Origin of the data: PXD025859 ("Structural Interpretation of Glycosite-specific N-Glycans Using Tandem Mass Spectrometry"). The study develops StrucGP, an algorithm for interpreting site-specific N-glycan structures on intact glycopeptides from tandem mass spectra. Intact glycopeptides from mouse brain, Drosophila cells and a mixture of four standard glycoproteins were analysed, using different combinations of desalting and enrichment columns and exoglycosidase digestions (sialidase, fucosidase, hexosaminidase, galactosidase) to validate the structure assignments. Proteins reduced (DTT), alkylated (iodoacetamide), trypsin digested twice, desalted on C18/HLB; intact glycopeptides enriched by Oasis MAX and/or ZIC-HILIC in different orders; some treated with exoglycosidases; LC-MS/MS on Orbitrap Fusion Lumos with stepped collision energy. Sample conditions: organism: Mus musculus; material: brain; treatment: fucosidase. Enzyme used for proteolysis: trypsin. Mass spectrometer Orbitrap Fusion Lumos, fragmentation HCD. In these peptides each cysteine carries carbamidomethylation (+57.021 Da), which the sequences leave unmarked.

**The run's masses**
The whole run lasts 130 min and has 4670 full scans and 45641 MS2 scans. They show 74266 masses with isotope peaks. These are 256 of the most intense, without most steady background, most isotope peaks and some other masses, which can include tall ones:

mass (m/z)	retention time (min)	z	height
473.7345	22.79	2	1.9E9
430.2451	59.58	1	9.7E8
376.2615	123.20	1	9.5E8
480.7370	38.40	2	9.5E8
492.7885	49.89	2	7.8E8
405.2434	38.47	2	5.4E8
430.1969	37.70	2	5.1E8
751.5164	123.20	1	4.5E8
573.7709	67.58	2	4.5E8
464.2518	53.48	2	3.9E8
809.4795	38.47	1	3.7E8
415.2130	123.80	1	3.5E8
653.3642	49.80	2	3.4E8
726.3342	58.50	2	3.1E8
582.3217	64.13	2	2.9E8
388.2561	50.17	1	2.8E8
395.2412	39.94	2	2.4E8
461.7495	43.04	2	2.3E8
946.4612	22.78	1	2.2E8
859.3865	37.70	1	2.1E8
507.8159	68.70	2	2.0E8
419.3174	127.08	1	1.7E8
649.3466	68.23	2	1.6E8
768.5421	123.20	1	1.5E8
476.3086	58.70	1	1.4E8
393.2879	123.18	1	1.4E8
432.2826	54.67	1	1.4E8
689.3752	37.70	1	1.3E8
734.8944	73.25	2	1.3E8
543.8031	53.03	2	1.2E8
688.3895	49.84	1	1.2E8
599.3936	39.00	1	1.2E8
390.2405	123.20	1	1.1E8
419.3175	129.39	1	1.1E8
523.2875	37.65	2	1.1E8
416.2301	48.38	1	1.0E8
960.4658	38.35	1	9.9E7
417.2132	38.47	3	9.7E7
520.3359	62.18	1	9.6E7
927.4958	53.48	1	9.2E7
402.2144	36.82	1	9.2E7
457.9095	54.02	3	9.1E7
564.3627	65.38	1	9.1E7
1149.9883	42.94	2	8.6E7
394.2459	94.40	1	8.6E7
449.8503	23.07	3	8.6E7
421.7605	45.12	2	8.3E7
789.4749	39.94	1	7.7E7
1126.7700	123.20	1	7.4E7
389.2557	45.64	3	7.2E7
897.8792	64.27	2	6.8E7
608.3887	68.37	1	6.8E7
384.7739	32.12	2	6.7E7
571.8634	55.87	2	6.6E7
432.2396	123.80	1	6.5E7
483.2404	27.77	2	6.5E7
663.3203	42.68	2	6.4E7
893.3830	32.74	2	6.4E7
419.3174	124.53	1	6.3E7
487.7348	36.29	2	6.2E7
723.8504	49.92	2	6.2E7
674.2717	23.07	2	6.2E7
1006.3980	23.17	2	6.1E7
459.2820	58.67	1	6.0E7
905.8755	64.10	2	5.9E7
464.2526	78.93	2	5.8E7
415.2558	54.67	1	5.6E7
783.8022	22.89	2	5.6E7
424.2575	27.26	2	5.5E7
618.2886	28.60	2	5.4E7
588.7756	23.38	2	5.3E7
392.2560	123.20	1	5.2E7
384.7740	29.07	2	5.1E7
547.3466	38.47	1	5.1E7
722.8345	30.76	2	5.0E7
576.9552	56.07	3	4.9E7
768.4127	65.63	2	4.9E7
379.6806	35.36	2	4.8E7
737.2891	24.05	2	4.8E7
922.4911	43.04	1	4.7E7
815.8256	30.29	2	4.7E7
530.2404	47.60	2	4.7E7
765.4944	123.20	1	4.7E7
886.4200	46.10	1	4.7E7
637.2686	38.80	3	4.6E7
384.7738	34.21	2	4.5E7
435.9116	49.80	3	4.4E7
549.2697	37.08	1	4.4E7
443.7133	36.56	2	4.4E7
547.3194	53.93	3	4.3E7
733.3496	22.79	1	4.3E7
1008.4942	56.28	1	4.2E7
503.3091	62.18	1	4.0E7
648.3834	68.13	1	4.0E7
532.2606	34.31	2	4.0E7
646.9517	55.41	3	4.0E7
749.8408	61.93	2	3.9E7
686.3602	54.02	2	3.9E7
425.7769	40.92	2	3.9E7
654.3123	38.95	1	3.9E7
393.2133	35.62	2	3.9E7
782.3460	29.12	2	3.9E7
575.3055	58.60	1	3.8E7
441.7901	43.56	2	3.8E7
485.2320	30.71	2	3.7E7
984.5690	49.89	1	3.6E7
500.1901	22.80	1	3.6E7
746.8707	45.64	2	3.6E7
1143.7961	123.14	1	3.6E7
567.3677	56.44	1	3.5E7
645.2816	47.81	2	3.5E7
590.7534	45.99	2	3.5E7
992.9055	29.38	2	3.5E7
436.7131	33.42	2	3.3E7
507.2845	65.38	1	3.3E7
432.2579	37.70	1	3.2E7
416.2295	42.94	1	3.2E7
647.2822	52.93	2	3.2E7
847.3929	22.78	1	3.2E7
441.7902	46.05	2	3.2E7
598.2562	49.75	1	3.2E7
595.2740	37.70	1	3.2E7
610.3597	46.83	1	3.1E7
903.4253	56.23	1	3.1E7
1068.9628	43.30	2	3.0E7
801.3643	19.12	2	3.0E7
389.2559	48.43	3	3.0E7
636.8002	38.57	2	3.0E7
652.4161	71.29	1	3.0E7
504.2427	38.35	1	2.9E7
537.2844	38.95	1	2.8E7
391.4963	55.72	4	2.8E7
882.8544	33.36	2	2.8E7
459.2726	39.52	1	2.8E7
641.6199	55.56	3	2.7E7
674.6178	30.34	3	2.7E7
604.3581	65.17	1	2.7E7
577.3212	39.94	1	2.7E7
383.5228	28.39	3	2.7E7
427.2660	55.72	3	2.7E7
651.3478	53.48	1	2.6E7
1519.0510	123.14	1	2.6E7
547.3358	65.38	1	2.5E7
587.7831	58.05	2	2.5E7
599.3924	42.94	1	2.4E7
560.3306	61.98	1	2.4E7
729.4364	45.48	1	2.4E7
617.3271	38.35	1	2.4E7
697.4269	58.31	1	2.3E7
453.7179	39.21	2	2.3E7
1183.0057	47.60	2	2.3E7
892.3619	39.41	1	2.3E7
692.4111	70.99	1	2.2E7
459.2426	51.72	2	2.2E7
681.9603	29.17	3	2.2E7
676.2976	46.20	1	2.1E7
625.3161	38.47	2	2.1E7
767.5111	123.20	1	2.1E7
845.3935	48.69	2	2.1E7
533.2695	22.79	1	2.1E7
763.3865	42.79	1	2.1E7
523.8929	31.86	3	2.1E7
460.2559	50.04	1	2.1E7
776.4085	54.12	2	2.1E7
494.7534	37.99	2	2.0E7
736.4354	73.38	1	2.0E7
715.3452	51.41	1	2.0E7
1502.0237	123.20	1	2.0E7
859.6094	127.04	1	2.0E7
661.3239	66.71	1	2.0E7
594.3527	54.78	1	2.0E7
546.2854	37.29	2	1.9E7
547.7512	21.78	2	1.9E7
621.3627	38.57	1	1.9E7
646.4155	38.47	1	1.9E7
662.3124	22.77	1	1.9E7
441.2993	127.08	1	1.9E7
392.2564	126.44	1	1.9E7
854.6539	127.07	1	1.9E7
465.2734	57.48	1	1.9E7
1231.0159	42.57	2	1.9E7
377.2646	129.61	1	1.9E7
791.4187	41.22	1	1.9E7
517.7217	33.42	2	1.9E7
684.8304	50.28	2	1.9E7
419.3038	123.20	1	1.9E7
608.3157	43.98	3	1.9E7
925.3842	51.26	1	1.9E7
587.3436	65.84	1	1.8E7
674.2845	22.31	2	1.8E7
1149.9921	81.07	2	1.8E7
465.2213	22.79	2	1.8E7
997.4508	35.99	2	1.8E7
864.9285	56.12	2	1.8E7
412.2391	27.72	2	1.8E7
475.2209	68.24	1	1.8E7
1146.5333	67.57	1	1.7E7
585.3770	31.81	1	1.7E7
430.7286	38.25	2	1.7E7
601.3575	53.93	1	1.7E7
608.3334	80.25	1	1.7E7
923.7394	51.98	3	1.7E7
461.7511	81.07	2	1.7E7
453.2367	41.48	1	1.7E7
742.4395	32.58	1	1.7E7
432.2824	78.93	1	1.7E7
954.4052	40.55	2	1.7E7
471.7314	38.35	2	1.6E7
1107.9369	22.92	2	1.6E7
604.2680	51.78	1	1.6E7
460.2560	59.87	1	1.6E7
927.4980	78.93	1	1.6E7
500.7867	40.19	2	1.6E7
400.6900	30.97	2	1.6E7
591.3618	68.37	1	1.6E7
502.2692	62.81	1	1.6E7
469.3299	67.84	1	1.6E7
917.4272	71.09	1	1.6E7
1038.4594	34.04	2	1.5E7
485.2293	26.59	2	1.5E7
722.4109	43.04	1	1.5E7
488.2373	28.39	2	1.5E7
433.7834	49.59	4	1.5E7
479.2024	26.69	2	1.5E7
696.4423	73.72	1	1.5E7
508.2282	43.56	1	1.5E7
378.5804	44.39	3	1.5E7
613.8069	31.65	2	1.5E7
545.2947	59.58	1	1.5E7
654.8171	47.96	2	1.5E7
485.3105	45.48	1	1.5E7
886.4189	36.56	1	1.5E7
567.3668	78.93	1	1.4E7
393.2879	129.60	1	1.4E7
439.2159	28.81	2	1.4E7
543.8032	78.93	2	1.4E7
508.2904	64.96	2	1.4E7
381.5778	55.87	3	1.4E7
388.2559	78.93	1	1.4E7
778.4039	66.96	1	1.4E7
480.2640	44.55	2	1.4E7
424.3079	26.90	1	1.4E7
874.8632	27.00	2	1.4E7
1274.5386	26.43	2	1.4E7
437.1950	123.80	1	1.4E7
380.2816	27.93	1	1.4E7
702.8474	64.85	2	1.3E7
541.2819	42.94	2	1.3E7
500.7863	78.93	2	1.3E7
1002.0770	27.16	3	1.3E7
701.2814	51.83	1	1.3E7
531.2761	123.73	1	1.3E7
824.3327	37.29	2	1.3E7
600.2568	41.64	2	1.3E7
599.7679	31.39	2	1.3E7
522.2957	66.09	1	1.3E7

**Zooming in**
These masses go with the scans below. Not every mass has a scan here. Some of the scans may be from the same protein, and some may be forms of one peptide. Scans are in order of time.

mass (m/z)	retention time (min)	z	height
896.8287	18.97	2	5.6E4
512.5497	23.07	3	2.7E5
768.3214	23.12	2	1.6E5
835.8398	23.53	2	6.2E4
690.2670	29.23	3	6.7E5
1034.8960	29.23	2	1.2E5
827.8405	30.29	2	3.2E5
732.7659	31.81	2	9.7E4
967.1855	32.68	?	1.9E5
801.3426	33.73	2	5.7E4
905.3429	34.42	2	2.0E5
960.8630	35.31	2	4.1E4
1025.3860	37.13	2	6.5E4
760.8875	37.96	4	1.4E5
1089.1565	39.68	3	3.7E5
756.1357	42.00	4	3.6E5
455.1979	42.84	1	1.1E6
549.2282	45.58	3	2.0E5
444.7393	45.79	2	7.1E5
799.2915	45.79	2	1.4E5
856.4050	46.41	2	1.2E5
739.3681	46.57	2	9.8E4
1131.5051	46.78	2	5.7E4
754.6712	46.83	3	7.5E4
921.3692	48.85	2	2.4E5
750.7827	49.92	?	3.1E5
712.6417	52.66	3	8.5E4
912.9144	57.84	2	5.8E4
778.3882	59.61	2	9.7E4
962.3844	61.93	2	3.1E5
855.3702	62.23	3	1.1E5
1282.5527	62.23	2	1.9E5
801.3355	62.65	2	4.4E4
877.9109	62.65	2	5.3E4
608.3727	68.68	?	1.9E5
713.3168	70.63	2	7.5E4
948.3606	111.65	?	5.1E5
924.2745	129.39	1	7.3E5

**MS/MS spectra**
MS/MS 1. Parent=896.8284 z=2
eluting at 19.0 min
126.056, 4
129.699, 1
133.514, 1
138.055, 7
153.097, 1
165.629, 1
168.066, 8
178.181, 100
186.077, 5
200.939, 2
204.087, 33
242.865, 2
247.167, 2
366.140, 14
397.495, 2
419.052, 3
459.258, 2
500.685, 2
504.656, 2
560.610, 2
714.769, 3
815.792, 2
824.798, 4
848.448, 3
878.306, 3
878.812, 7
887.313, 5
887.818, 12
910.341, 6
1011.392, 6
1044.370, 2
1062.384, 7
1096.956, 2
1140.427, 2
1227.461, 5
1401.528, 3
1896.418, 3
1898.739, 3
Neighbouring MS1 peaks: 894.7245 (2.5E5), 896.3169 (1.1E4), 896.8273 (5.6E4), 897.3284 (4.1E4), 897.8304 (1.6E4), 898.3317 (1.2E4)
Suggested sequence: GSSCSSSETSDDDSESR
Estimated probability: 0.90
Next best: none
Protein: SNF-related serine/threonine-protein kinase (Snrk, Q8VDU5)
Fragment annotation:
  910.341 y8
  1011.392 y9
  1140.427 y10
  1227.461 y11
  1401.528 y13
  824.798 y15 2+
  815.792 y15-H2O 2+
  887.818 precursor-H2O 2+

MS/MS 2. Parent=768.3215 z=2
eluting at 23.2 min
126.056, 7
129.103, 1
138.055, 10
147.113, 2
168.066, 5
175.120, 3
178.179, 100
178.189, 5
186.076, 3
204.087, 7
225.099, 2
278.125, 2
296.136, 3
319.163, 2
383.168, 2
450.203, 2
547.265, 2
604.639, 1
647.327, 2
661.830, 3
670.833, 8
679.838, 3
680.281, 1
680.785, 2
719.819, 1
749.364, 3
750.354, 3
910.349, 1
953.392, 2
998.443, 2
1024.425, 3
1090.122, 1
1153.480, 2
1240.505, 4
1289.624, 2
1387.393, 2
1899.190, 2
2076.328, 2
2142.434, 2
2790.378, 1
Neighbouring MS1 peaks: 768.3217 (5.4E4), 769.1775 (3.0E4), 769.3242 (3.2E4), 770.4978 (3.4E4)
Suggested sequence: SAHSEAADSTEMGDK
Estimated probability: 0.90
Next best: none
Protein: MAP kinase-activating death domain protein (Madd, Q80U28)
Fragment annotation:
  147.113 y1
  319.163 y3
  450.203 y4
  953.392 y9
  1024.425 y10
  1153.480 y11
  1240.505 y12
  296.136 b3
  383.168 b4
  129.103 y1-H2O
  278.125 b3-H2O

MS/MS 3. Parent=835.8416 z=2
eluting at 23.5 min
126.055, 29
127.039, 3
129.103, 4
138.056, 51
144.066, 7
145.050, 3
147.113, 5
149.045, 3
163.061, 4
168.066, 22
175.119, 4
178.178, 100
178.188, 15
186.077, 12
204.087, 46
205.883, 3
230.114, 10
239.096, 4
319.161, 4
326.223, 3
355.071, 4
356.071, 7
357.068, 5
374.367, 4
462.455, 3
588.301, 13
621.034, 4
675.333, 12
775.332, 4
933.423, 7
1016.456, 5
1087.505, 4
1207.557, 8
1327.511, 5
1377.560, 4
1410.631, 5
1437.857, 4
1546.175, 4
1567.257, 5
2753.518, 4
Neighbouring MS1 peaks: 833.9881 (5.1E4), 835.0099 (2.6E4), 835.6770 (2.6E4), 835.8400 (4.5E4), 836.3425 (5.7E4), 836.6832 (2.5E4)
Suggested sequence: TQNSCM(+15.99)EESPTAGDK
Estimated probability: 0.90
Next best: none
Protein: Isoform 2 of Sodium/potassium/calcium exchanger 2 (Slc24a2, Q8BUN9-2)
Fragment annotation:
  147.113 y1
  319.161 y3
  588.301 y6
  675.333 y7
  933.423 y9
  1327.511 y12
  230.114 b2
  129.103 y1-H2O
  1016.456 y10-CH4SO
  1377.560 y13-CH4SO

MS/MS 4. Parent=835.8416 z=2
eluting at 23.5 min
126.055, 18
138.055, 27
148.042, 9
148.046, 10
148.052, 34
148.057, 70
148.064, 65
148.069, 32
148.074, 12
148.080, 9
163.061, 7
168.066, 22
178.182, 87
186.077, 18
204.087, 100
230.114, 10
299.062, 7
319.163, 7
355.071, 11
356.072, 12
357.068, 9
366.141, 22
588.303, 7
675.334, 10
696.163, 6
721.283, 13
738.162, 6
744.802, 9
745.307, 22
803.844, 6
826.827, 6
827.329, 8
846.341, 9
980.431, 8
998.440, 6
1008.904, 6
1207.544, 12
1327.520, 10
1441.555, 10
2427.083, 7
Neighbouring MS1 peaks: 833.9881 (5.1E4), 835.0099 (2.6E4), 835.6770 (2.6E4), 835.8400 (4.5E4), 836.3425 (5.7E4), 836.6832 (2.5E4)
Same precursor as scan 3 and at about the same time. Shared peaks include scan 3's b2, y3, y6, y7 and y12.
Suggested sequence: TQNSCM(+15.99)EESPTAGDK
Estimated probability: 0.90
Next best: none
Protein: Isoform 2 of Sodium/potassium/calcium exchanger 2 (Slc24a2, Q8BUN9-2)
Fragment annotation:
  319.163 y3
  588.303 y6
  675.334 y7
  1327.520 y12
  1441.555 y13
  721.283 y13 2+
  230.114 b2
  803.844 precursor-CH4SO 2+
  826.827 precursor-H2O 2+
  827.329 precursor-NH3 2+

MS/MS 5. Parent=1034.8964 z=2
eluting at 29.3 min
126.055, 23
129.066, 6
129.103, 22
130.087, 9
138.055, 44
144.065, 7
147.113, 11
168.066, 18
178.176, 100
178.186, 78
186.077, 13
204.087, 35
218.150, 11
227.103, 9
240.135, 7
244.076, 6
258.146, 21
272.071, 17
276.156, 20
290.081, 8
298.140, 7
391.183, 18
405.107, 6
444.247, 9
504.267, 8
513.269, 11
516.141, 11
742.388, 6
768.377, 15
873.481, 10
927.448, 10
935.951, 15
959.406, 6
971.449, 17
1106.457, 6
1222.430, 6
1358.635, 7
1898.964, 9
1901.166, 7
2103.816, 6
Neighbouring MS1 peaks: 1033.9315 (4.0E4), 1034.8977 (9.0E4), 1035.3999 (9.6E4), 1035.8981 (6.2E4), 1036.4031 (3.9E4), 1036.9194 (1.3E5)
Suggested sequence: ECEDADDKEEDNDIDEK
Estimated probability: 0.90
Next best: none
Protein: 17S U2 SnRNP complex component HTATSF1 (Htatsf1, Q8BGC0)
Fragment annotation:
  147.113 y1
  276.156 y2
  391.183 y3
  504.267 y4
  1106.457 y9
  290.081 b2
  129.103 y1-H2O
  130.087 y1-NH3
  258.146 y2-H2O
  959.406 y8-H2O
  272.071 b2-H2O
  516.141 b4-H2O
  405.107 internal CED

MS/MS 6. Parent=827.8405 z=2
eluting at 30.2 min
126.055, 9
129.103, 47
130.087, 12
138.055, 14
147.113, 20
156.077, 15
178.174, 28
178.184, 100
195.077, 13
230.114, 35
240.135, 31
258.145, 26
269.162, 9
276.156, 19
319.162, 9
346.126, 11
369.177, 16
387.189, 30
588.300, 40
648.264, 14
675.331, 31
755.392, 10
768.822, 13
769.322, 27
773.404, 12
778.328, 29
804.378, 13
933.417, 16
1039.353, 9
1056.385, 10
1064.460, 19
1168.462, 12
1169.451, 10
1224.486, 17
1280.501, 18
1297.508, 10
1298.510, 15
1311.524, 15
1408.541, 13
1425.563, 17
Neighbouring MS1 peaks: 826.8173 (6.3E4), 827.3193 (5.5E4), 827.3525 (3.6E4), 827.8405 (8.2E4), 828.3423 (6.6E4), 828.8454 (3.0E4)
Compared with scan 3, the neutral mass is about 16.00 Da lighter. Shared peaks include scan 3's b2, y1, y3, y6, y7 and y9. Moved by the same mass: that scan's y12 to 1311.524.
Suggested sequence: TQNSCMEESPTAGDK
Estimated probability: 0.99
Next best: none
Protein: Isoform 2 of Sodium/potassium/calcium exchanger 2 (Slc24a2, Q8BUN9-2)
Fragment annotation:
  147.113 y1
  319.162 y3
  588.300 y6
  675.331 y7
  804.378 y8
  933.417 y9
  1064.460 y10
  1224.486 y11
  1311.524 y12
  1425.563 y13
  230.114 b2
  129.103 y1-H2O
  130.087 y1-NH3
  1408.541 y13-NH3
  346.126 internal EES

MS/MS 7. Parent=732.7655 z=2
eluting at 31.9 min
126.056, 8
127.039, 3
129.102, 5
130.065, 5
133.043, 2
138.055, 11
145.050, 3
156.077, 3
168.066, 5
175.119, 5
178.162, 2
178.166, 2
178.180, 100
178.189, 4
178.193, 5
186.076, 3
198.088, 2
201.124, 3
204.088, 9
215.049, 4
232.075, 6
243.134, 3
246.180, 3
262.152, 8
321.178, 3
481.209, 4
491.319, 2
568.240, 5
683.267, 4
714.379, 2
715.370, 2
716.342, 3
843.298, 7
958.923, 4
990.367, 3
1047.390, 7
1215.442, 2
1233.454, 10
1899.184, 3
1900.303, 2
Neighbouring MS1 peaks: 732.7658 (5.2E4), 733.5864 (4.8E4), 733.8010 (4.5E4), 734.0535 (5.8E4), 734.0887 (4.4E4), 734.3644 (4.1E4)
Suggested sequence: ACGEGFCDSCSSK
Estimated probability: 0.99
Next best: none
Protein: Zinc finger FYVE domain-containing protein 1 (Zfyve1, Q810J8)
Fragment annotation:
  321.178 y3
  481.209 y4
  568.240 y5
  683.267 y6
  843.298 y7
  990.367 y8
  1047.390 y9
  1233.454 y11
  232.075 b2
  129.102 y1-H2O
  1215.442 y11-H2O
  133.043 imm. C(cam)

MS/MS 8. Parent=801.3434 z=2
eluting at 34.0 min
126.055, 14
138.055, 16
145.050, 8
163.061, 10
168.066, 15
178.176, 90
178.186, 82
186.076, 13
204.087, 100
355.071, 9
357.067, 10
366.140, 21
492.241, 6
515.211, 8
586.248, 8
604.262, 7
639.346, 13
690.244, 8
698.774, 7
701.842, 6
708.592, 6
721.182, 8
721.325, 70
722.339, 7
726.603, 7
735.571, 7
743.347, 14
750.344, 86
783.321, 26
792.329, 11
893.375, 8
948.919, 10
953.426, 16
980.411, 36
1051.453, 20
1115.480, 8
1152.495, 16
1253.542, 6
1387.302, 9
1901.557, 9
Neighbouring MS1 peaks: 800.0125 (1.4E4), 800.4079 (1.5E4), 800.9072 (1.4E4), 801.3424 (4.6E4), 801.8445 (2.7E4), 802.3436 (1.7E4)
Suggested sequence: SSSSTTASSS(+79.97)PSTVVH
Estimated probability: 0.70
Next best: SSSSTTASS(+79.97)SPSTVVH (0.15)
The fragments leave the site open.
Protein: MAP kinase-activating death domain protein (Madd, Q80U28)
Fragment annotation for the leading candidate:
  639.346 y6
  893.375 y8
  980.411 y9
  1051.453 y10
  1152.495 y11
  1253.542 y12
  604.262 b7-H2O
  792.329 precursor-H2O 2+

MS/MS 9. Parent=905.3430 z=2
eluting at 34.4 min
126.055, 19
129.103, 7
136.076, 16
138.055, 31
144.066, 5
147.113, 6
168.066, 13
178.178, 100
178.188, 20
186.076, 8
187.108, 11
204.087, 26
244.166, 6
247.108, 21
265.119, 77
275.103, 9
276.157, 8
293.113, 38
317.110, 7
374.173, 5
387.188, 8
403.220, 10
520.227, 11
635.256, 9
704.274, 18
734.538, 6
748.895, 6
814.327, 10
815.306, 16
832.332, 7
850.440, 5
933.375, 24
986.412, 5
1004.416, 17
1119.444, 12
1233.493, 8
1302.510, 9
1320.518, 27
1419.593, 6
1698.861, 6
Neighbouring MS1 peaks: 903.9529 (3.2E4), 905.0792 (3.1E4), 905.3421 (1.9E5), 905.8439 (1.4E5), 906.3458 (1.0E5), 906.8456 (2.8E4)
Suggested sequence: EYVSNDATQS(+79.97)DDEEK
Estimated probability: 0.95
Next best: none
Protein: WD repeat-containing protein 44 (Wdr44, Q6NVE8)
Fragment annotation:
  147.113 y1
  276.157 y2
  520.227 y4
  635.256 y5
  293.113 b2
  129.103 y1-H2O
  387.188 y3-H2O
  704.274 y6-H3PO4
  832.332 y7-H3PO4
  933.375 y8-H3PO4
  1004.416 y9-H3PO4
  1119.444 y10-H3PO4
  1233.493 y11-H3PO4
  1320.518 y12-H3PO4
  1419.593 y13-H3PO4
  275.103 b2-H2O
  374.173 b3-H2O
  265.119 a2
  187.108 internal VS
  317.110 internal SND
  136.076 imm. Y

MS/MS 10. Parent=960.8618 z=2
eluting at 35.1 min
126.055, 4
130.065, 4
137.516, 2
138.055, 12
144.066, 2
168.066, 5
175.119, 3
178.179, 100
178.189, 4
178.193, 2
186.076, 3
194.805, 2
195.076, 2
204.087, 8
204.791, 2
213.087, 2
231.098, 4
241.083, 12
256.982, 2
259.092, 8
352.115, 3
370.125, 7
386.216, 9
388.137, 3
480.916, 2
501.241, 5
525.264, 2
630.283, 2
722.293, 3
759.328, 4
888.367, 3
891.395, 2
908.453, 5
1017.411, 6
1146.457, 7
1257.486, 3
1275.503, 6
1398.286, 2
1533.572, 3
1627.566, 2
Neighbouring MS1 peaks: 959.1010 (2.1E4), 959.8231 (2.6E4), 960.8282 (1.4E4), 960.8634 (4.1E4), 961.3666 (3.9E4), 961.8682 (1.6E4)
Suggested sequence: EEEEEEEEEEEDGGPR
Estimated probability: 0.99
Next best: none
Protein: Shiftless antiviral inhibitor of ribosomal frameshifting protein homolog (Shfl, Q8CAK3)
Fragment annotation:
  175.119 y1
  386.216 y4
  501.241 y5
  630.283 y6
  759.328 y7
  888.367 y8
  1017.411 y9
  1146.457 y10
  1275.503 y11
  1533.572 y13
  259.092 b2
  388.137 b3
  1257.486 y11-H2O
  241.083 b2-H2O
  370.125 b3-H2O
  231.098 a2

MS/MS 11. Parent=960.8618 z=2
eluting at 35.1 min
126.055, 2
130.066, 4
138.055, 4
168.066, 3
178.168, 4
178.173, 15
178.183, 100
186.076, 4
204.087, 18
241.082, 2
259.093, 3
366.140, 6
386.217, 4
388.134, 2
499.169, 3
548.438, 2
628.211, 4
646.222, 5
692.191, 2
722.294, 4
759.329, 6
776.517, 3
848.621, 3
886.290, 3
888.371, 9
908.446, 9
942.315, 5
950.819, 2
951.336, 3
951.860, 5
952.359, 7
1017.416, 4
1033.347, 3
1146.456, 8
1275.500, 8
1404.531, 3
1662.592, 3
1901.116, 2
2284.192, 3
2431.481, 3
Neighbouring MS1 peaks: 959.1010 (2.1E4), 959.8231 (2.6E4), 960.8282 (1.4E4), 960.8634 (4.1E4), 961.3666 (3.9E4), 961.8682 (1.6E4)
Same precursor as scan 10 and at about the same time. Shared peaks include that scan's b2, b3, y4, y7, y8, y9, y10 and y11.
Suggested sequence: EEEEEEEEEEEDGGPR
Estimated probability: 0.99
Next best: none
Protein: Shiftless antiviral inhibitor of ribosomal frameshifting protein homolog (Shfl, Q8CAK3)
Fragment annotation:
  386.217 y4
  759.329 y7
  888.371 y8
  1017.416 y9
  1146.456 y10
  1275.500 y11
  1404.531 y12
  259.093 b2
  388.134 b3
  646.222 b5
  1033.347 b8
  241.082 b2-H2O
  499.169 b4-H2O
  628.211 b5-H2O
  886.290 b7-H2O
  951.860 precursor-H2O 2+
  952.359 precursor-H2O 2+ isotope

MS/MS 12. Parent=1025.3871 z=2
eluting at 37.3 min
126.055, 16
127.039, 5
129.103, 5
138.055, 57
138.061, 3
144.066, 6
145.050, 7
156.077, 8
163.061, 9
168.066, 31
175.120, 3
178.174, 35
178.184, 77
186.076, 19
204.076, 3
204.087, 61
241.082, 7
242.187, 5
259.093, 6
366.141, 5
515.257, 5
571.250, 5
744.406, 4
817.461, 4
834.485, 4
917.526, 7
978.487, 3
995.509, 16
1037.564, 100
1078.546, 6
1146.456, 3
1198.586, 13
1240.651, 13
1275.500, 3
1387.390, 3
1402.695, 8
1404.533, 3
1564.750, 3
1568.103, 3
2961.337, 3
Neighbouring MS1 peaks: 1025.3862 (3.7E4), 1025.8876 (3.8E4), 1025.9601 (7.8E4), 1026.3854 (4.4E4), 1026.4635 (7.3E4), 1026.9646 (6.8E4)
Compared with scan 10, the neutral mass is about 129.05 Da heavier. Recurring here: scan 10's b2. Shifted by that mass: scan 10's y4 to 515.257 (y5 here), y9 to 1146.456 (y10 here), y10 to 1275.500 (y11 here), y11 to 1404.533 (y12 here).
Suggested sequence: EEEEEEEEEEEDGGPRE
Estimated probability: 0.90
Next best: none
Protein: Shiftless antiviral inhibitor of ribosomal frameshifting protein homolog (Shfl, Q8CAK3)
Fragment annotation:
  515.257 y5
  1146.456 y10
  1275.500 y11
  1404.533 y12
  259.093 b2
  241.082 b2-H2O

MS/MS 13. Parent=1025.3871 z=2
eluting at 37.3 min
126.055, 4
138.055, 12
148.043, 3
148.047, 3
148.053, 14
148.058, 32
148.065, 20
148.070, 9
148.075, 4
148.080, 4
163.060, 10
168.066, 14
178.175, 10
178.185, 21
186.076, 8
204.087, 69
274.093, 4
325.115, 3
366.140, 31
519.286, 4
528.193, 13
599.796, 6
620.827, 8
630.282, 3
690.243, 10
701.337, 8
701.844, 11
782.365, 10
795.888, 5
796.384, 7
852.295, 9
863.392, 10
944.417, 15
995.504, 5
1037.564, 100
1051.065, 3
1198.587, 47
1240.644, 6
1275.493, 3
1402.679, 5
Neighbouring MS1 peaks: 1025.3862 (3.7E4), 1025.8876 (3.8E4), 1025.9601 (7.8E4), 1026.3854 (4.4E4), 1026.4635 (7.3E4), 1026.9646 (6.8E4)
Suggested sequence: EEEEEEEEEEEDGGPRE
Estimated probability: 0.60
Next best: none
Protein: Shiftless antiviral inhibitor of ribosomal frameshifting protein homolog (Shfl, Q8CAK3), if the peptide is right
Fragment annotation:
  148.058 y1
  630.282 y6
  1275.493 y11

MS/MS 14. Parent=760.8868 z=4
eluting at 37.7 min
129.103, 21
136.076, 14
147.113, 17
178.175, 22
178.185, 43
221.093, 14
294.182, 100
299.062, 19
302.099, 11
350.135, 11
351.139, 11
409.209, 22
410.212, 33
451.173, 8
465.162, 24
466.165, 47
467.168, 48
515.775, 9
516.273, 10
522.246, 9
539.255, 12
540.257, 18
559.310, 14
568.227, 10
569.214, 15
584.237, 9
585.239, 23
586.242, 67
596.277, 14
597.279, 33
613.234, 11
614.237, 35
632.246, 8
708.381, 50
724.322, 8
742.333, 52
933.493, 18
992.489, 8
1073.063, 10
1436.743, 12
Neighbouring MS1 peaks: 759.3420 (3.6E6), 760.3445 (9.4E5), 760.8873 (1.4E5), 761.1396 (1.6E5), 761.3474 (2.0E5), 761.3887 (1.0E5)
Suggested sequence: QTSQQPAGPPAQ(+0.98)QRPPPQGGPPQPGPGPQR via the M+1 peak
Estimated probability: 0.30
Next best: QTSQQ(+0.98)PAGPPAQQRPPPQGGPPQPGPGPQR via the M+1 peak (0.10)
Protein: Synapsin-1 (Syn1, O88935), if the peptide is right
Fragment annotation for the leading candidate:
  708.381 y7
  933.493 y9
  515.775 y10 2+
  1073.063 y21 2+
  992.489 b10
  410.212 y8-NH3 2+
  724.322 b7-NH3
  516.273 y10 2+ isotope

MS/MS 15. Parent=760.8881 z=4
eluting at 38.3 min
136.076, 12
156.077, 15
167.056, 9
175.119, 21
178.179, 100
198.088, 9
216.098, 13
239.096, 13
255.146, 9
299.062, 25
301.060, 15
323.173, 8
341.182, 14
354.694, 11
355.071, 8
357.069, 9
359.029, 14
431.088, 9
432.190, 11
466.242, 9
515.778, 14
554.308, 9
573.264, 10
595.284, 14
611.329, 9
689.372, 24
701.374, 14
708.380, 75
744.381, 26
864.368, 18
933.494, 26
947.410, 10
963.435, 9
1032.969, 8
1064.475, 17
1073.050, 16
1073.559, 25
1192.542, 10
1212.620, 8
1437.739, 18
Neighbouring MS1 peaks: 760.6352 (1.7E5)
Suggested sequence: QTSQQPAGPPAQQ(+0.98)RPPPQGGPPQPGPGPQR via the M+1 peak
Estimated probability: 0.45
Next best: QTSQQPAGPPAQ(+0.98)QRPPPQGGPPQPGPGPQR via the M+1 peak (0.45)
Protein: Synapsin-1 (Syn1, O88935)
Fragment annotation for the leading candidate:
  175.119 y1
  554.308 y5
  611.329 y6
  708.380 y7
  354.694 y7 2+
  933.494 y9
  515.778 y10 2+
  1073.050 y21 2+
  573.264 b5
  323.173 internal PPQ
  1073.559 y21 2+ isotope

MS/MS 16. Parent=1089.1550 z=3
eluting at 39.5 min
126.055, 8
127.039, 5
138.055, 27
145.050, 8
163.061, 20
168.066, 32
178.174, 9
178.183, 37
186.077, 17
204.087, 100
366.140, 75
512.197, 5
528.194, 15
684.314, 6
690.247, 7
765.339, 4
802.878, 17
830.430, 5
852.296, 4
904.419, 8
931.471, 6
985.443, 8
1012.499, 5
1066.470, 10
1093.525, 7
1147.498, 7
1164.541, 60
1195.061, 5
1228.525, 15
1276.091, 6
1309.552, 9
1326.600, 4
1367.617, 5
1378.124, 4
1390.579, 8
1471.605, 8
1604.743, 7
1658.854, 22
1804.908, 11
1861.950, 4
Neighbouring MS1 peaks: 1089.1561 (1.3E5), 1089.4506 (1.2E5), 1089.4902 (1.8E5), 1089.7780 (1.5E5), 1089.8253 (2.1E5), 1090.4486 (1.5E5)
Suggested sequence: unassigned

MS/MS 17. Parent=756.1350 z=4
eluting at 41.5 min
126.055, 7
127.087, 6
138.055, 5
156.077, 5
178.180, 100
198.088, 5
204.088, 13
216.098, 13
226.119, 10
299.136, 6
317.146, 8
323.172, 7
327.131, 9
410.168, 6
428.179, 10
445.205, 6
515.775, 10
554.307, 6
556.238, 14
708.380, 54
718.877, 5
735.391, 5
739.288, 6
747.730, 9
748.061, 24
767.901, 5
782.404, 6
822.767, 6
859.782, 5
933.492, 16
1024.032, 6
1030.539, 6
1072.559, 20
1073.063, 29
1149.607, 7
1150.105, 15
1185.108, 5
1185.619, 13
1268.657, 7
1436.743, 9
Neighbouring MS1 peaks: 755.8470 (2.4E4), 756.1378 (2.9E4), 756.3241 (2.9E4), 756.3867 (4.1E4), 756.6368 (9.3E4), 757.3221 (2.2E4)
Suggested sequence: (-17.03)-QTSQQPAGPPAQQRPPPQGGPPQPGPGPQR
Estimated probability: 0.90
Next best: none
Protein: Synapsin-1 (Syn1, O88935)
Fragment annotation:
  554.307 y5
  708.380 y7
  933.492 y9
  1030.539 y10
  515.775 y10 2+
  782.404 y16 2+
  1024.032 y20 2+
  1072.559 y21 2+
  747.730 y22 3+
  1149.607 y23 2+
  1185.108 y24 2+
  822.767 y25 3+
  428.179 b4
  556.238 b5
  410.168 b4-H2O
  226.119 internal PAG
  299.136 internal TSQ-H2O
  317.146 internal TSQ
  323.172 internal PPQ
  445.205 internal TSQQ
  1073.063 y21 2+ isotope
  1150.105 y23 2+ isotope
  1185.619 y24 2+ isotope

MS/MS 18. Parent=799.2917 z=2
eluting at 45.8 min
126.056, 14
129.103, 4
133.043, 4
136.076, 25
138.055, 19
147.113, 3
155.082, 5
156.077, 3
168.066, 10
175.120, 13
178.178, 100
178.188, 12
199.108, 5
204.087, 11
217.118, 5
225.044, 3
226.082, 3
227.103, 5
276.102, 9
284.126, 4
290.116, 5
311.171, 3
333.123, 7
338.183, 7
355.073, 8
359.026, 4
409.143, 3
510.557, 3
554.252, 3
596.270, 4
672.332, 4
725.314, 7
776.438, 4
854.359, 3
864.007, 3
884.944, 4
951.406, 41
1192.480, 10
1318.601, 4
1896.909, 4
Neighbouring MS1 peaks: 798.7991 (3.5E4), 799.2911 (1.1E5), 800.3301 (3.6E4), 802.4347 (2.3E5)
Suggested sequence: GSYGS(+79.97)DPEEEEYR
Estimated probability: 0.95
Next best: none
Protein: Tight junction protein 2 (Tjp2, Q9Z0U1)
Fragment annotation:
  175.120 y1
  338.183 y2
  596.270 y4
  725.314 y5
  854.359 y6
  951.406 y7
  1192.480 y10-H3PO4
  290.116 b3-H2O
  136.076 imm. Y

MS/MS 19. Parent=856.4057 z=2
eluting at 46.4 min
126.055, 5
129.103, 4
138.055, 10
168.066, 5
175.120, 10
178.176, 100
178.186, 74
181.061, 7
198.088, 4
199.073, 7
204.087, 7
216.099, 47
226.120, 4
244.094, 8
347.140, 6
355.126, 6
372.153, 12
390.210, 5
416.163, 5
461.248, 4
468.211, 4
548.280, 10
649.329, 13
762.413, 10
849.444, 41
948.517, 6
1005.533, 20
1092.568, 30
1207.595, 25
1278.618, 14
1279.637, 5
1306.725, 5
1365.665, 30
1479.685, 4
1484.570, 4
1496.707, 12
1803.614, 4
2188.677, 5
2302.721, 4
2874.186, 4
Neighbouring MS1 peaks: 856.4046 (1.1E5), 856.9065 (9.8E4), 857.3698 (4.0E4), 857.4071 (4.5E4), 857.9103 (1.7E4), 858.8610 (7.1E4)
Suggested sequence: SQMSADSGVSLTSASQR
Estimated probability: 0.99
Next best: none
Protein: MAP kinase-activating death domain protein (Madd, Q80U28)
Fragment annotation:
  175.120 y1
  390.210 y3
  461.248 y4
  548.280 y5
  649.329 y6
  762.413 y7
  849.444 y8
  948.517 y9
  1005.533 y10
  1092.568 y11
  1207.595 y12
  1365.665 y14
  1496.707 y15
  216.099 b2
  347.140 b3
  1479.685 y15-NH3
  198.088 b2-H2O
  199.073 b2-NH3
  416.163 b4-H2O

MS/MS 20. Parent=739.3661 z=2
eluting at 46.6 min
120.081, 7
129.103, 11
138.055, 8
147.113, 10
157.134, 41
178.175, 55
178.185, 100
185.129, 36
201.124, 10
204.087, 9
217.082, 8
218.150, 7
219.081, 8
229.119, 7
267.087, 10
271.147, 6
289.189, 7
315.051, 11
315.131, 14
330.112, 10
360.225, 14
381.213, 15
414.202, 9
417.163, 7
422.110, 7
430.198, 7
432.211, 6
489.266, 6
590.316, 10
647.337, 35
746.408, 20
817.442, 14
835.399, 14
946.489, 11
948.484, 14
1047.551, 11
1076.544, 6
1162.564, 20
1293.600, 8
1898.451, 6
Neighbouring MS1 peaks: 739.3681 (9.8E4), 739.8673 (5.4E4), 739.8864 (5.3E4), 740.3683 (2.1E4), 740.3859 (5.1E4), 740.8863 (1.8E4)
Suggested sequence: AIMSEEAVGTEAAAK
Estimated probability: 0.99
Next best: none
Protein: Consortin (Cnst, Q8CBC4)
Fragment annotation:
  147.113 y1
  218.150 y2
  289.189 y3
  360.225 y4
  489.266 y5
  590.316 y6
  647.337 y7
  746.408 y8
  817.442 y9
  946.489 y10
  1162.564 y12
  1293.600 y13
  185.129 b2
  129.103 y1-H2O
  201.124 y2-NH3
  157.134 a2
  217.082 internal SE
  219.081 internal MS
  417.163 internal SEEA
Looks chimeric with: SSGTVVLAQCTVEK, 2+, precursor 739.88. Ions: b5 432.211, y7 835.399, y8 948.484, y9 1047.551

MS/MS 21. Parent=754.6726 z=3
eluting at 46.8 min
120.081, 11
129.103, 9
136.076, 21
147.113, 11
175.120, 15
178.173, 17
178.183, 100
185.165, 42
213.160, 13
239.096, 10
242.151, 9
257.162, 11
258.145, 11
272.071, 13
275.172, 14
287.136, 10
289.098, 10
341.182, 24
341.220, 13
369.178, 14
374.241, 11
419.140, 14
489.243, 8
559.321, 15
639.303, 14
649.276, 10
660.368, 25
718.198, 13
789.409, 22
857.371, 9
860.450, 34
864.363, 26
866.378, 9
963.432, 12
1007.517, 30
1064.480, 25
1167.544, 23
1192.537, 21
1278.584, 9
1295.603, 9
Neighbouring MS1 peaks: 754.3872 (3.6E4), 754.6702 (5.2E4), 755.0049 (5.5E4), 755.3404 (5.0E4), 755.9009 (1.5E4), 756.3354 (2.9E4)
Suggested sequence: (-17.03)-QSGLYDGQTHQTVTNCAQDR
Estimated probability: 0.90
Next best: none
Protein: Formin-binding protein 1 (Fnbp1, Q80TY0)
Fragment annotation:
  175.120 y1
  489.243 y4
  649.276 y5
  864.363 y7
  963.432 y8
  1064.480 y9
  1192.537 y10
  369.178 b4
  857.371 y15-NH3 2+
  341.182 a4
  258.145 internal SGL
  287.136 internal GQT
  136.076 imm. Y

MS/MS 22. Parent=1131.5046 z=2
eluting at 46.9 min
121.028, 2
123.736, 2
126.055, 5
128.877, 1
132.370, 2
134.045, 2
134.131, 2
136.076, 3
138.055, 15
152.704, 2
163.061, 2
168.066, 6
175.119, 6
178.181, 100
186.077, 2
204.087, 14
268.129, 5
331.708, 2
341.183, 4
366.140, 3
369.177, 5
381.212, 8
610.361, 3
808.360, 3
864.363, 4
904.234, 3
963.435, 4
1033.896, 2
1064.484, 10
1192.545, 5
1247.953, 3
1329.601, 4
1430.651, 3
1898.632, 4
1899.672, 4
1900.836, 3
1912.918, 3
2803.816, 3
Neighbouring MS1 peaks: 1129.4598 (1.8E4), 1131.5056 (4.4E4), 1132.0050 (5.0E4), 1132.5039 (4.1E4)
The same neutral mass as scan 21, in a different charge state and at about the same time. Recurring here: that scan's b4, y1, y7, y8, y9 and y10.
Suggested sequence: (-17.03)-QSGLYDGQTHQTVTNCAQDR
Estimated probability: 0.90
Next best: none
Protein: Formin-binding protein 1 (Fnbp1, Q80TY0)
Fragment annotation:
  175.119 y1
  864.363 y7
  963.435 y8
  1064.484 y9
  1192.545 y10
  1329.601 y11
  1430.651 y12
  808.360 y14 2+
  369.177 b4
  341.183 a4
  136.076 imm. Y

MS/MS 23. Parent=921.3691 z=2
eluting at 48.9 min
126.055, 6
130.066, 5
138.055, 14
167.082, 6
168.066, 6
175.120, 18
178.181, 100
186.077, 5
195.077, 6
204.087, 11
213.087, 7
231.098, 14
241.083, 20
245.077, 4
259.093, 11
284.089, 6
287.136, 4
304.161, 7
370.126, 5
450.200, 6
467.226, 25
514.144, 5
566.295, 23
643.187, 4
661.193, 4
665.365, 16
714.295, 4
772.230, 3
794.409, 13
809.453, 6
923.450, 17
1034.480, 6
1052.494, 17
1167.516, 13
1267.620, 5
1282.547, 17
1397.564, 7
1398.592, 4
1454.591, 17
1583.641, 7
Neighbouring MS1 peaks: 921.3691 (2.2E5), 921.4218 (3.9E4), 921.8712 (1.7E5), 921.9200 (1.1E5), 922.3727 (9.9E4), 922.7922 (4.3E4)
Suggested sequence: EEEGDDDEEEVVYER
Estimated probability: 0.99
Next best: none
Protein: 17S U2 SnRNP complex component HTATSF1 (Htatsf1, Q8BGC0)
Fragment annotation:
  175.120 y1
  304.161 y2
  467.226 y3
  566.295 y4
  665.365 y5
  794.409 y6
  923.450 y7
  1052.494 y8
  1167.516 y9
  1282.547 y10
  1397.564 y11
  1454.591 y12
  1583.641 y13
  259.093 b2
  287.136 y2-NH3
  450.200 y3-NH3
  1034.480 y8-H2O
  241.083 b2-H2O
  370.126 b3-H2O
  772.230 b7-H2O
  231.098 a2
  245.077 internal DE

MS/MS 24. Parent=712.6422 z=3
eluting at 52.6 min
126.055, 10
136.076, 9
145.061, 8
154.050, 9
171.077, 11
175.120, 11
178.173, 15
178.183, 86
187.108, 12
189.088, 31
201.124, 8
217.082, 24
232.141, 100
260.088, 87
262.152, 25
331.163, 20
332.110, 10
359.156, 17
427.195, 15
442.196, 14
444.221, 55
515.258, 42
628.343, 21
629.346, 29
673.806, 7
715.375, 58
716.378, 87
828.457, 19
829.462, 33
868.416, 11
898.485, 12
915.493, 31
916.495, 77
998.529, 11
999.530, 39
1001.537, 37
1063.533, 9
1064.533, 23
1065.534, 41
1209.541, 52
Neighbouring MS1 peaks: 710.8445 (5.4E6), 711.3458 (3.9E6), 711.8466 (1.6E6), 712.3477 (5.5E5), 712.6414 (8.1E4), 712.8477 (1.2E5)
Suggested sequence: SEDTDLEHPEDSYLQDSR
Estimated probability: 0.90
Next best: none
Protein: Calmin (Clmn, Q8C5W0)
Fragment annotation:
  175.120 y1
  262.152 y2
  868.416 y7
  1209.541 y10
  673.806 y11 2+
  217.082 b2
  332.110 b3
  189.088 a2
  136.076 imm. Y

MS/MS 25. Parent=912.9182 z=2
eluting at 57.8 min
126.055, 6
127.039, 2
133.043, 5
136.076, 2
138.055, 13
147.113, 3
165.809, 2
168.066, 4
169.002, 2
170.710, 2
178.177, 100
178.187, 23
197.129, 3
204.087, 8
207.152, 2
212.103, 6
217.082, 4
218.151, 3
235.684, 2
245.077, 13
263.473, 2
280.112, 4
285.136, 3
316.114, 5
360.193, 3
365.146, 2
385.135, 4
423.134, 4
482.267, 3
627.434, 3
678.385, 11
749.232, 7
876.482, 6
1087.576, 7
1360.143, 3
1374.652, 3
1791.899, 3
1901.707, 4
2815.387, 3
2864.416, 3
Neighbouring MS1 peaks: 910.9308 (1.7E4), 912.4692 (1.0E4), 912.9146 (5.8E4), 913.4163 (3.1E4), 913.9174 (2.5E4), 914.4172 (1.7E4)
Suggested sequence: DEACFDPNPTPVYTAK
Estimated probability: 0.99
Next best: none
Protein: G-protein coupled receptor-associated sorting protein 2 (Gprasp2, Q8BUY8)
Fragment annotation:
  147.113 y1
  218.151 y2
  482.267 y4
  678.385 y6
  876.482 y8
  1087.576 y10
  245.077 b2
  316.114 b3
  217.082 a2
  360.193 internal PVY
  423.134 internal CFD
  133.043 imm. C(cam)
  136.076 imm. Y

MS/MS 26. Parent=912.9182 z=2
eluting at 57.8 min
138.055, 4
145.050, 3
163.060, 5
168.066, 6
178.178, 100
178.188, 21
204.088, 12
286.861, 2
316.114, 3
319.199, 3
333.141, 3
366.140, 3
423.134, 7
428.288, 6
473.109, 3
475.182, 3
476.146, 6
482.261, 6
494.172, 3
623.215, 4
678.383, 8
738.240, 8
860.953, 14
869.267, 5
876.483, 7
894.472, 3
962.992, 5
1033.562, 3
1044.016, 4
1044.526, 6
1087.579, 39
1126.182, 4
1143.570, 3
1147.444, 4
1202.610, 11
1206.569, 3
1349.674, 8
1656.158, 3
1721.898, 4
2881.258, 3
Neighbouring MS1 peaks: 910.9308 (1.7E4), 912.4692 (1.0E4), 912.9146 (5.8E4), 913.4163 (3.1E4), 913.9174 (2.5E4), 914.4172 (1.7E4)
Same precursor as scan 25 and at about the same time. Shared peaks include scan 25's b3, y4, y6, y8 and y10.
Suggested sequence: DEACFDPNPTPVYTAK
Estimated probability: 0.99
Next best: none
Protein: G-protein coupled receptor-associated sorting protein 2 (Gprasp2, Q8BUY8)
Fragment annotation:
  319.199 y3
  482.261 y4
  678.383 y6
  876.483 y8
  1087.579 y10
  1202.610 y11
  1349.674 y12
  316.114 b3
  476.146 b4
  623.215 b5
  738.240 b6
  1147.444 b10
  423.134 internal CFD
  494.172 internal ACFD

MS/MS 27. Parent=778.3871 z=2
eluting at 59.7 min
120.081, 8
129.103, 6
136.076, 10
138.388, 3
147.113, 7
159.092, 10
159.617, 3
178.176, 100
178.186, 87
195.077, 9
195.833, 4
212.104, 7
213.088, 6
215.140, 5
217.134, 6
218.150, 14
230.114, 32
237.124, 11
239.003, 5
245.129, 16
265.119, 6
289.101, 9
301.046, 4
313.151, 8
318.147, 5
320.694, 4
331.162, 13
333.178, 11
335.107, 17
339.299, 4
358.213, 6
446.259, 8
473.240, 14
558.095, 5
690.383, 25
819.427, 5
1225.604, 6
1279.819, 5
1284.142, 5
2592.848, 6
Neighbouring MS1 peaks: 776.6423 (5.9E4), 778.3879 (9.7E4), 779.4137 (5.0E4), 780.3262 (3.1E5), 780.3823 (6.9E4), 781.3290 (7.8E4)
Suggested sequence: TQTYATAEPFIDAK
Estimated probability: 0.99
Next best: none
Protein: Synapsin-2 (Syn2, Q64332)
Fragment annotation:
  147.113 y1
  218.150 y2
  333.178 y3
  446.259 y4
  690.383 y6
  819.427 y7
  1225.604 y11
  230.114 b2
  331.162 b3
  129.103 y1-H2O
  212.104 b2-H2O
  213.088 b2-NH3
  313.151 b3-H2O
  358.213 internal PFI
  473.240 internal PFID
  120.081 imm. F
  136.076 imm. Y

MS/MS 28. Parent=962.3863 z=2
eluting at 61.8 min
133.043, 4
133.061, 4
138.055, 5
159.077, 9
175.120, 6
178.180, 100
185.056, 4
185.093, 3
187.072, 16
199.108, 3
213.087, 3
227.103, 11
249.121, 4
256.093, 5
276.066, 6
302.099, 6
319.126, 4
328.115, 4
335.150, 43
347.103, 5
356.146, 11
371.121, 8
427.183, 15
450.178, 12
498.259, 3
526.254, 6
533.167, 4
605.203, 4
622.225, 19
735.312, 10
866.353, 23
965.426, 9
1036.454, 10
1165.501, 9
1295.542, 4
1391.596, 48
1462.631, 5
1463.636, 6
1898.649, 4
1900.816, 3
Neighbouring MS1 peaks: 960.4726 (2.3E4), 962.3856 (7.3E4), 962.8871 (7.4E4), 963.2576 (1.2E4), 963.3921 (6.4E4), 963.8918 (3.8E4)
Suggested sequence: DADCAPEEAVMIGDDCR
Estimated probability: 0.99
Next best: none
Protein: Haloacid dehalogenase-like hydrolase domain-containing protein 2 (Hdhd2, Q3UGR5)
Fragment annotation:
  175.120 y1
  335.150 y2
  450.178 y3
  622.225 y5
  735.312 y6
  866.353 y7
  965.426 y8
  1036.454 y9
  1165.501 y10
  1391.596 y12
  1462.631 y13
  187.072 b2
  302.099 b3
  533.167 b5
  605.203 y5-NH3
  159.077 a2
  199.108 internal PE-CO
  227.103 internal PE
  276.066 internal DC
  347.103 internal ADC
  356.146 internal PEE
  427.183 internal APEE
  526.254 internal PEEAV
  133.043 imm. C(cam)
  1463.636 y13 isotope

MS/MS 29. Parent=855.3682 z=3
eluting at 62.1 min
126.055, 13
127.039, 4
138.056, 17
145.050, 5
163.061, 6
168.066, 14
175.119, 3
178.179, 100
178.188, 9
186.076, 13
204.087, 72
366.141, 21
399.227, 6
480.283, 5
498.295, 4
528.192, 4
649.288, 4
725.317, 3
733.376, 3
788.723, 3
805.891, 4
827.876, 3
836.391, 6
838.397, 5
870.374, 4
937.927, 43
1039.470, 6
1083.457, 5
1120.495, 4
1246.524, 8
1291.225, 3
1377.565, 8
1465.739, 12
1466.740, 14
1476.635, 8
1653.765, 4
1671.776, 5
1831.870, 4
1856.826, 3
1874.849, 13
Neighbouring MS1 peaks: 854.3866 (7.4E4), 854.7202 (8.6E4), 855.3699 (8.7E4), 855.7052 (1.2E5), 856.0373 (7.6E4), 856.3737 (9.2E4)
Suggested sequence: ELGVVMYN(+892.32)CSCLAR
Estimated probability: 0.90
Next best: none
Protein: 5'-3' exonuclease PLD3 (Pld3, O35405)
Fragment annotation:
  175.119 y1
  399.227 b4
  498.295 b5
  480.283 b5-H2O
  138.056 HexNAc fragment oxonium
  168.066 HexNAc-2H2O oxonium
  186.076 HexNAc-H2O oxonium
  204.087 HexNAc oxonium
  366.141 HexHexNAc oxonium
  528.192 Hex2HexNAc oxonium
  836.391 Y0 2+
  937.927 Y1 2+
  1039.470 Y2 2+
  1120.495 Y3 2+
  1671.776 Y0
  1874.849 Y1

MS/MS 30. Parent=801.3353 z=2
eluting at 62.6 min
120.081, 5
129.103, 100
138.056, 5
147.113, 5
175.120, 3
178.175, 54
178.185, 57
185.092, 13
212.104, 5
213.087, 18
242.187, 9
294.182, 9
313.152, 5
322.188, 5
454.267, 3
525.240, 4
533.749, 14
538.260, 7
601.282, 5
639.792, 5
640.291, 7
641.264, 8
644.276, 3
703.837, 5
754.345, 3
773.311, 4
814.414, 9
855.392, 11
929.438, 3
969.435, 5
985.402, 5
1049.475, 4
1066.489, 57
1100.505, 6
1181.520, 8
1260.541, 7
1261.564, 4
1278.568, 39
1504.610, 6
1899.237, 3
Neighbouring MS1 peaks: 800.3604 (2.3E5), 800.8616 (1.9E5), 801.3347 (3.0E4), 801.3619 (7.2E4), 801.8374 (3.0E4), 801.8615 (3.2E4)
Suggested sequence: PDECGNDYISEFR
Estimated probability: 0.99
Next best: none
Protein: Band 4.1-like protein 3 (Epb41l3, Q9WV92)
Fragment annotation:
  175.120 y1
  322.188 y2
  538.260 y4
  814.414 y6
  929.438 y7
  1100.505 y9
  1260.541 y10
  1504.610 y12
  213.087 b2
  185.092 a2
  120.081 imm. F

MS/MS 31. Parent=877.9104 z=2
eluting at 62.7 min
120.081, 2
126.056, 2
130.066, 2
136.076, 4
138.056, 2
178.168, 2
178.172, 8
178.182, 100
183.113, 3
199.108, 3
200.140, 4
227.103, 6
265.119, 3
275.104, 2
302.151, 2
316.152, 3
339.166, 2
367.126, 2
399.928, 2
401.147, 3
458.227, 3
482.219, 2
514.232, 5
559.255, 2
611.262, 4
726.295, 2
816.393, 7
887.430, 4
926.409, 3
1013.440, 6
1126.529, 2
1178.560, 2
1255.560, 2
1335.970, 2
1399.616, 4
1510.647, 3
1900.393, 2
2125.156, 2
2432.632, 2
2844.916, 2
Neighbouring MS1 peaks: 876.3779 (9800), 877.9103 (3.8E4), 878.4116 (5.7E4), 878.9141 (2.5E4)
Suggested sequence: QVQGSEISSIDEFCR
Estimated probability: 0.99
Next best: none
Protein: Vacuolar protein sorting-associated protein 28 homolog (Vps28, Q9D1C8)
Fragment annotation:
  482.219 y3
  611.262 y4
  726.295 y5
  926.409 y7
  1013.440 y8
  1126.529 y9
  1255.560 y10
  1399.616 y12
  1510.647 y13-NH3
  339.166 b3-NH3
  200.140 a2
  120.081 imm. F

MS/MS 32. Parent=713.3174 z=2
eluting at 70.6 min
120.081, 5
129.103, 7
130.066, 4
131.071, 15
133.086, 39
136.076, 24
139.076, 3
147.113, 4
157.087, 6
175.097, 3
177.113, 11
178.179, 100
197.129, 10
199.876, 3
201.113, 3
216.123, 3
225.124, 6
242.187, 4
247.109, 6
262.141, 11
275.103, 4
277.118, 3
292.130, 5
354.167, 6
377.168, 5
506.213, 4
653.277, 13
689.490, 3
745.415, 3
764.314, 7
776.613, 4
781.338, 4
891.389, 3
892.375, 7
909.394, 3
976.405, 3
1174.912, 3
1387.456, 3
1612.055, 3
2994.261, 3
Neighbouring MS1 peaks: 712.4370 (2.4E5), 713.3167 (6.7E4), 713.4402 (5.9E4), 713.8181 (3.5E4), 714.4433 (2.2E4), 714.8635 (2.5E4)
Suggested sequence: (-17.03)-QLEYQQFEDDK
Estimated probability: 0.99
Next best: none
Protein: Band 4.1-like protein 3 (Epb41l3, Q9WV92)
Fragment annotation:
  147.113 y1
  262.141 y2
  377.168 y3
  506.213 y4
  653.277 y5
  781.338 y6
  909.394 y7
  225.124 b2
  354.167 b3
  129.103 y1-H2O
  764.314 y6-NH3
  891.389 y7-H2O
  892.375 y7-NH3
  197.129 a2
  120.081 imm. F
  136.076 imm. Y

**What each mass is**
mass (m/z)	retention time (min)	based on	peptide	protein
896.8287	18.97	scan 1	GSSCSSSETSDDDSESR	Snrk
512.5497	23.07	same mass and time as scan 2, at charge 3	SAHSEAADSTEMGDK	Madd
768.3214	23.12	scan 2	SAHSEAADSTEMGDK	Madd
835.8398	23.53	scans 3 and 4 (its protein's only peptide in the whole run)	TQNSCM(+15.99)EESPTAGDK	Slc24a2 (rests on one peptide)
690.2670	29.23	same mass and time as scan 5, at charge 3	ECEDADDKEEDNDIDEK	Htatsf1
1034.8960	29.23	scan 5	ECEDADDKEEDNDIDEK	Htatsf1
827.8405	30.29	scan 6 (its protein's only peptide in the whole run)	TQNSCMEESPTAGDK	Slc24a2 (rests on one peptide)
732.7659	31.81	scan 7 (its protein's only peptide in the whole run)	ACGEGFCDSCSSK	Zfyve1 (rests on one peptide)
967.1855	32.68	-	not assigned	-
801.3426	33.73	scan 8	SSSSTTASSS(+79.97)PSTVVH (site uncertain)	Madd
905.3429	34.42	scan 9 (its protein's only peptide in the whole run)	EYVSNDATQS(+79.97)DDEEK	Wdr44 (rests on one peptide)
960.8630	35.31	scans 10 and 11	EEEEEEEEEEEDGGPR	Shfl
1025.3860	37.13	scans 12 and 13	EEEEEEEEEEEDGGPRE	Shfl
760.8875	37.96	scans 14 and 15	QTSQQPAGPPAQQ(+0.98)RPPPQGGPPQPGPGPQR via the M+1 peak (uncertain)	Syn1
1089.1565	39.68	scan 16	not assigned	-
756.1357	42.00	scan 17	(-17.03)-QTSQQPAGPPAQQRPPPQGGPPQPGPGPQR	Syn1
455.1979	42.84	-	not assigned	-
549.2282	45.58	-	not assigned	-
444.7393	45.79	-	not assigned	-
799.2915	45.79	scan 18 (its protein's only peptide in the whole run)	GSYGS(+79.97)DPEEEEYR	Tjp2 (rests on one peptide)
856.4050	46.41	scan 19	SQMSADSGVSLTSASQR	Madd
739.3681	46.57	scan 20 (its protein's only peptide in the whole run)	AIMSEEAVGTEAAAK	Cnst (rests on one peptide)
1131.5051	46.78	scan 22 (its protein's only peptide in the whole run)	(-17.03)-QSGLYDGQTHQTVTNCAQDR	Fnbp1 (rests on one peptide)
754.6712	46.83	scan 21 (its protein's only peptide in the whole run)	(-17.03)-QSGLYDGQTHQTVTNCAQDR	Fnbp1 (rests on one peptide)
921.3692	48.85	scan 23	EEEGDDDEEEVVYER	Htatsf1
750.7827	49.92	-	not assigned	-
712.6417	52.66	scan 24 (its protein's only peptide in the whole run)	SEDTDLEHPEDSYLQDSR	Clmn (rests on one peptide)
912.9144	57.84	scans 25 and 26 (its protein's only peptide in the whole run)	DEACFDPNPTPVYTAK	Gprasp2 (rests on one peptide)
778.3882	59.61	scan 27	TQTYATAEPFIDAK	Syn2
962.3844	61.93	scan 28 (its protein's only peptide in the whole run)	DADCAPEEAVMIGDDCR	Hdhd2 (rests on one peptide)
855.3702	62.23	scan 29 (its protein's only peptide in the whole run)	ELGVVMYN(+892.32)CSCLAR	Pld3 (rests on one peptide)
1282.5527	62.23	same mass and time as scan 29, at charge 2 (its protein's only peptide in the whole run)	ELGVVMYN(+892.32)CSCLAR	Pld3 (rests on one peptide)
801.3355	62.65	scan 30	PDECGNDYISEFR	Epb41l3
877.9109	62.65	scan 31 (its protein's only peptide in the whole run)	QVQGSEISSIDEFCR	Vps28 (rests on one peptide)
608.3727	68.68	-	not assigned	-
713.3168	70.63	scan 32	(-17.03)-QLEYQQFEDDK	Epb41l3
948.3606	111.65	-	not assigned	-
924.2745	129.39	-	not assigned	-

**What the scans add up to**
- Scans 2, 8 and 19: 3 peptides of MAP kinase-activating death domain protein (Madd, Q80U28). These scans cover residues 699-729 and 1156-1172 of its 1577 residues.
- Scans 5 and 23: 2 peptides of 17S U2 SnRNP complex component HTATSF1 (Htatsf1, Q8BGC0). These scans cover residues 625-639 and 658-674 of its 757 residues.
- Scans 10, 11 and 12: 2 peptides of Shiftless antiviral inhibitor of ribosomal frameshifting protein homolog (Shfl, Q8CAK3). These scans cover residues 274-290 of its 290 residues. Scan 13 may belong here too.
- Scans 30 and 32: 2 peptides of Band 4.1-like protein 3 (Epb41l3, Q9WV92). These scans cover residues 84-94 and 250-262 of its 929 residues.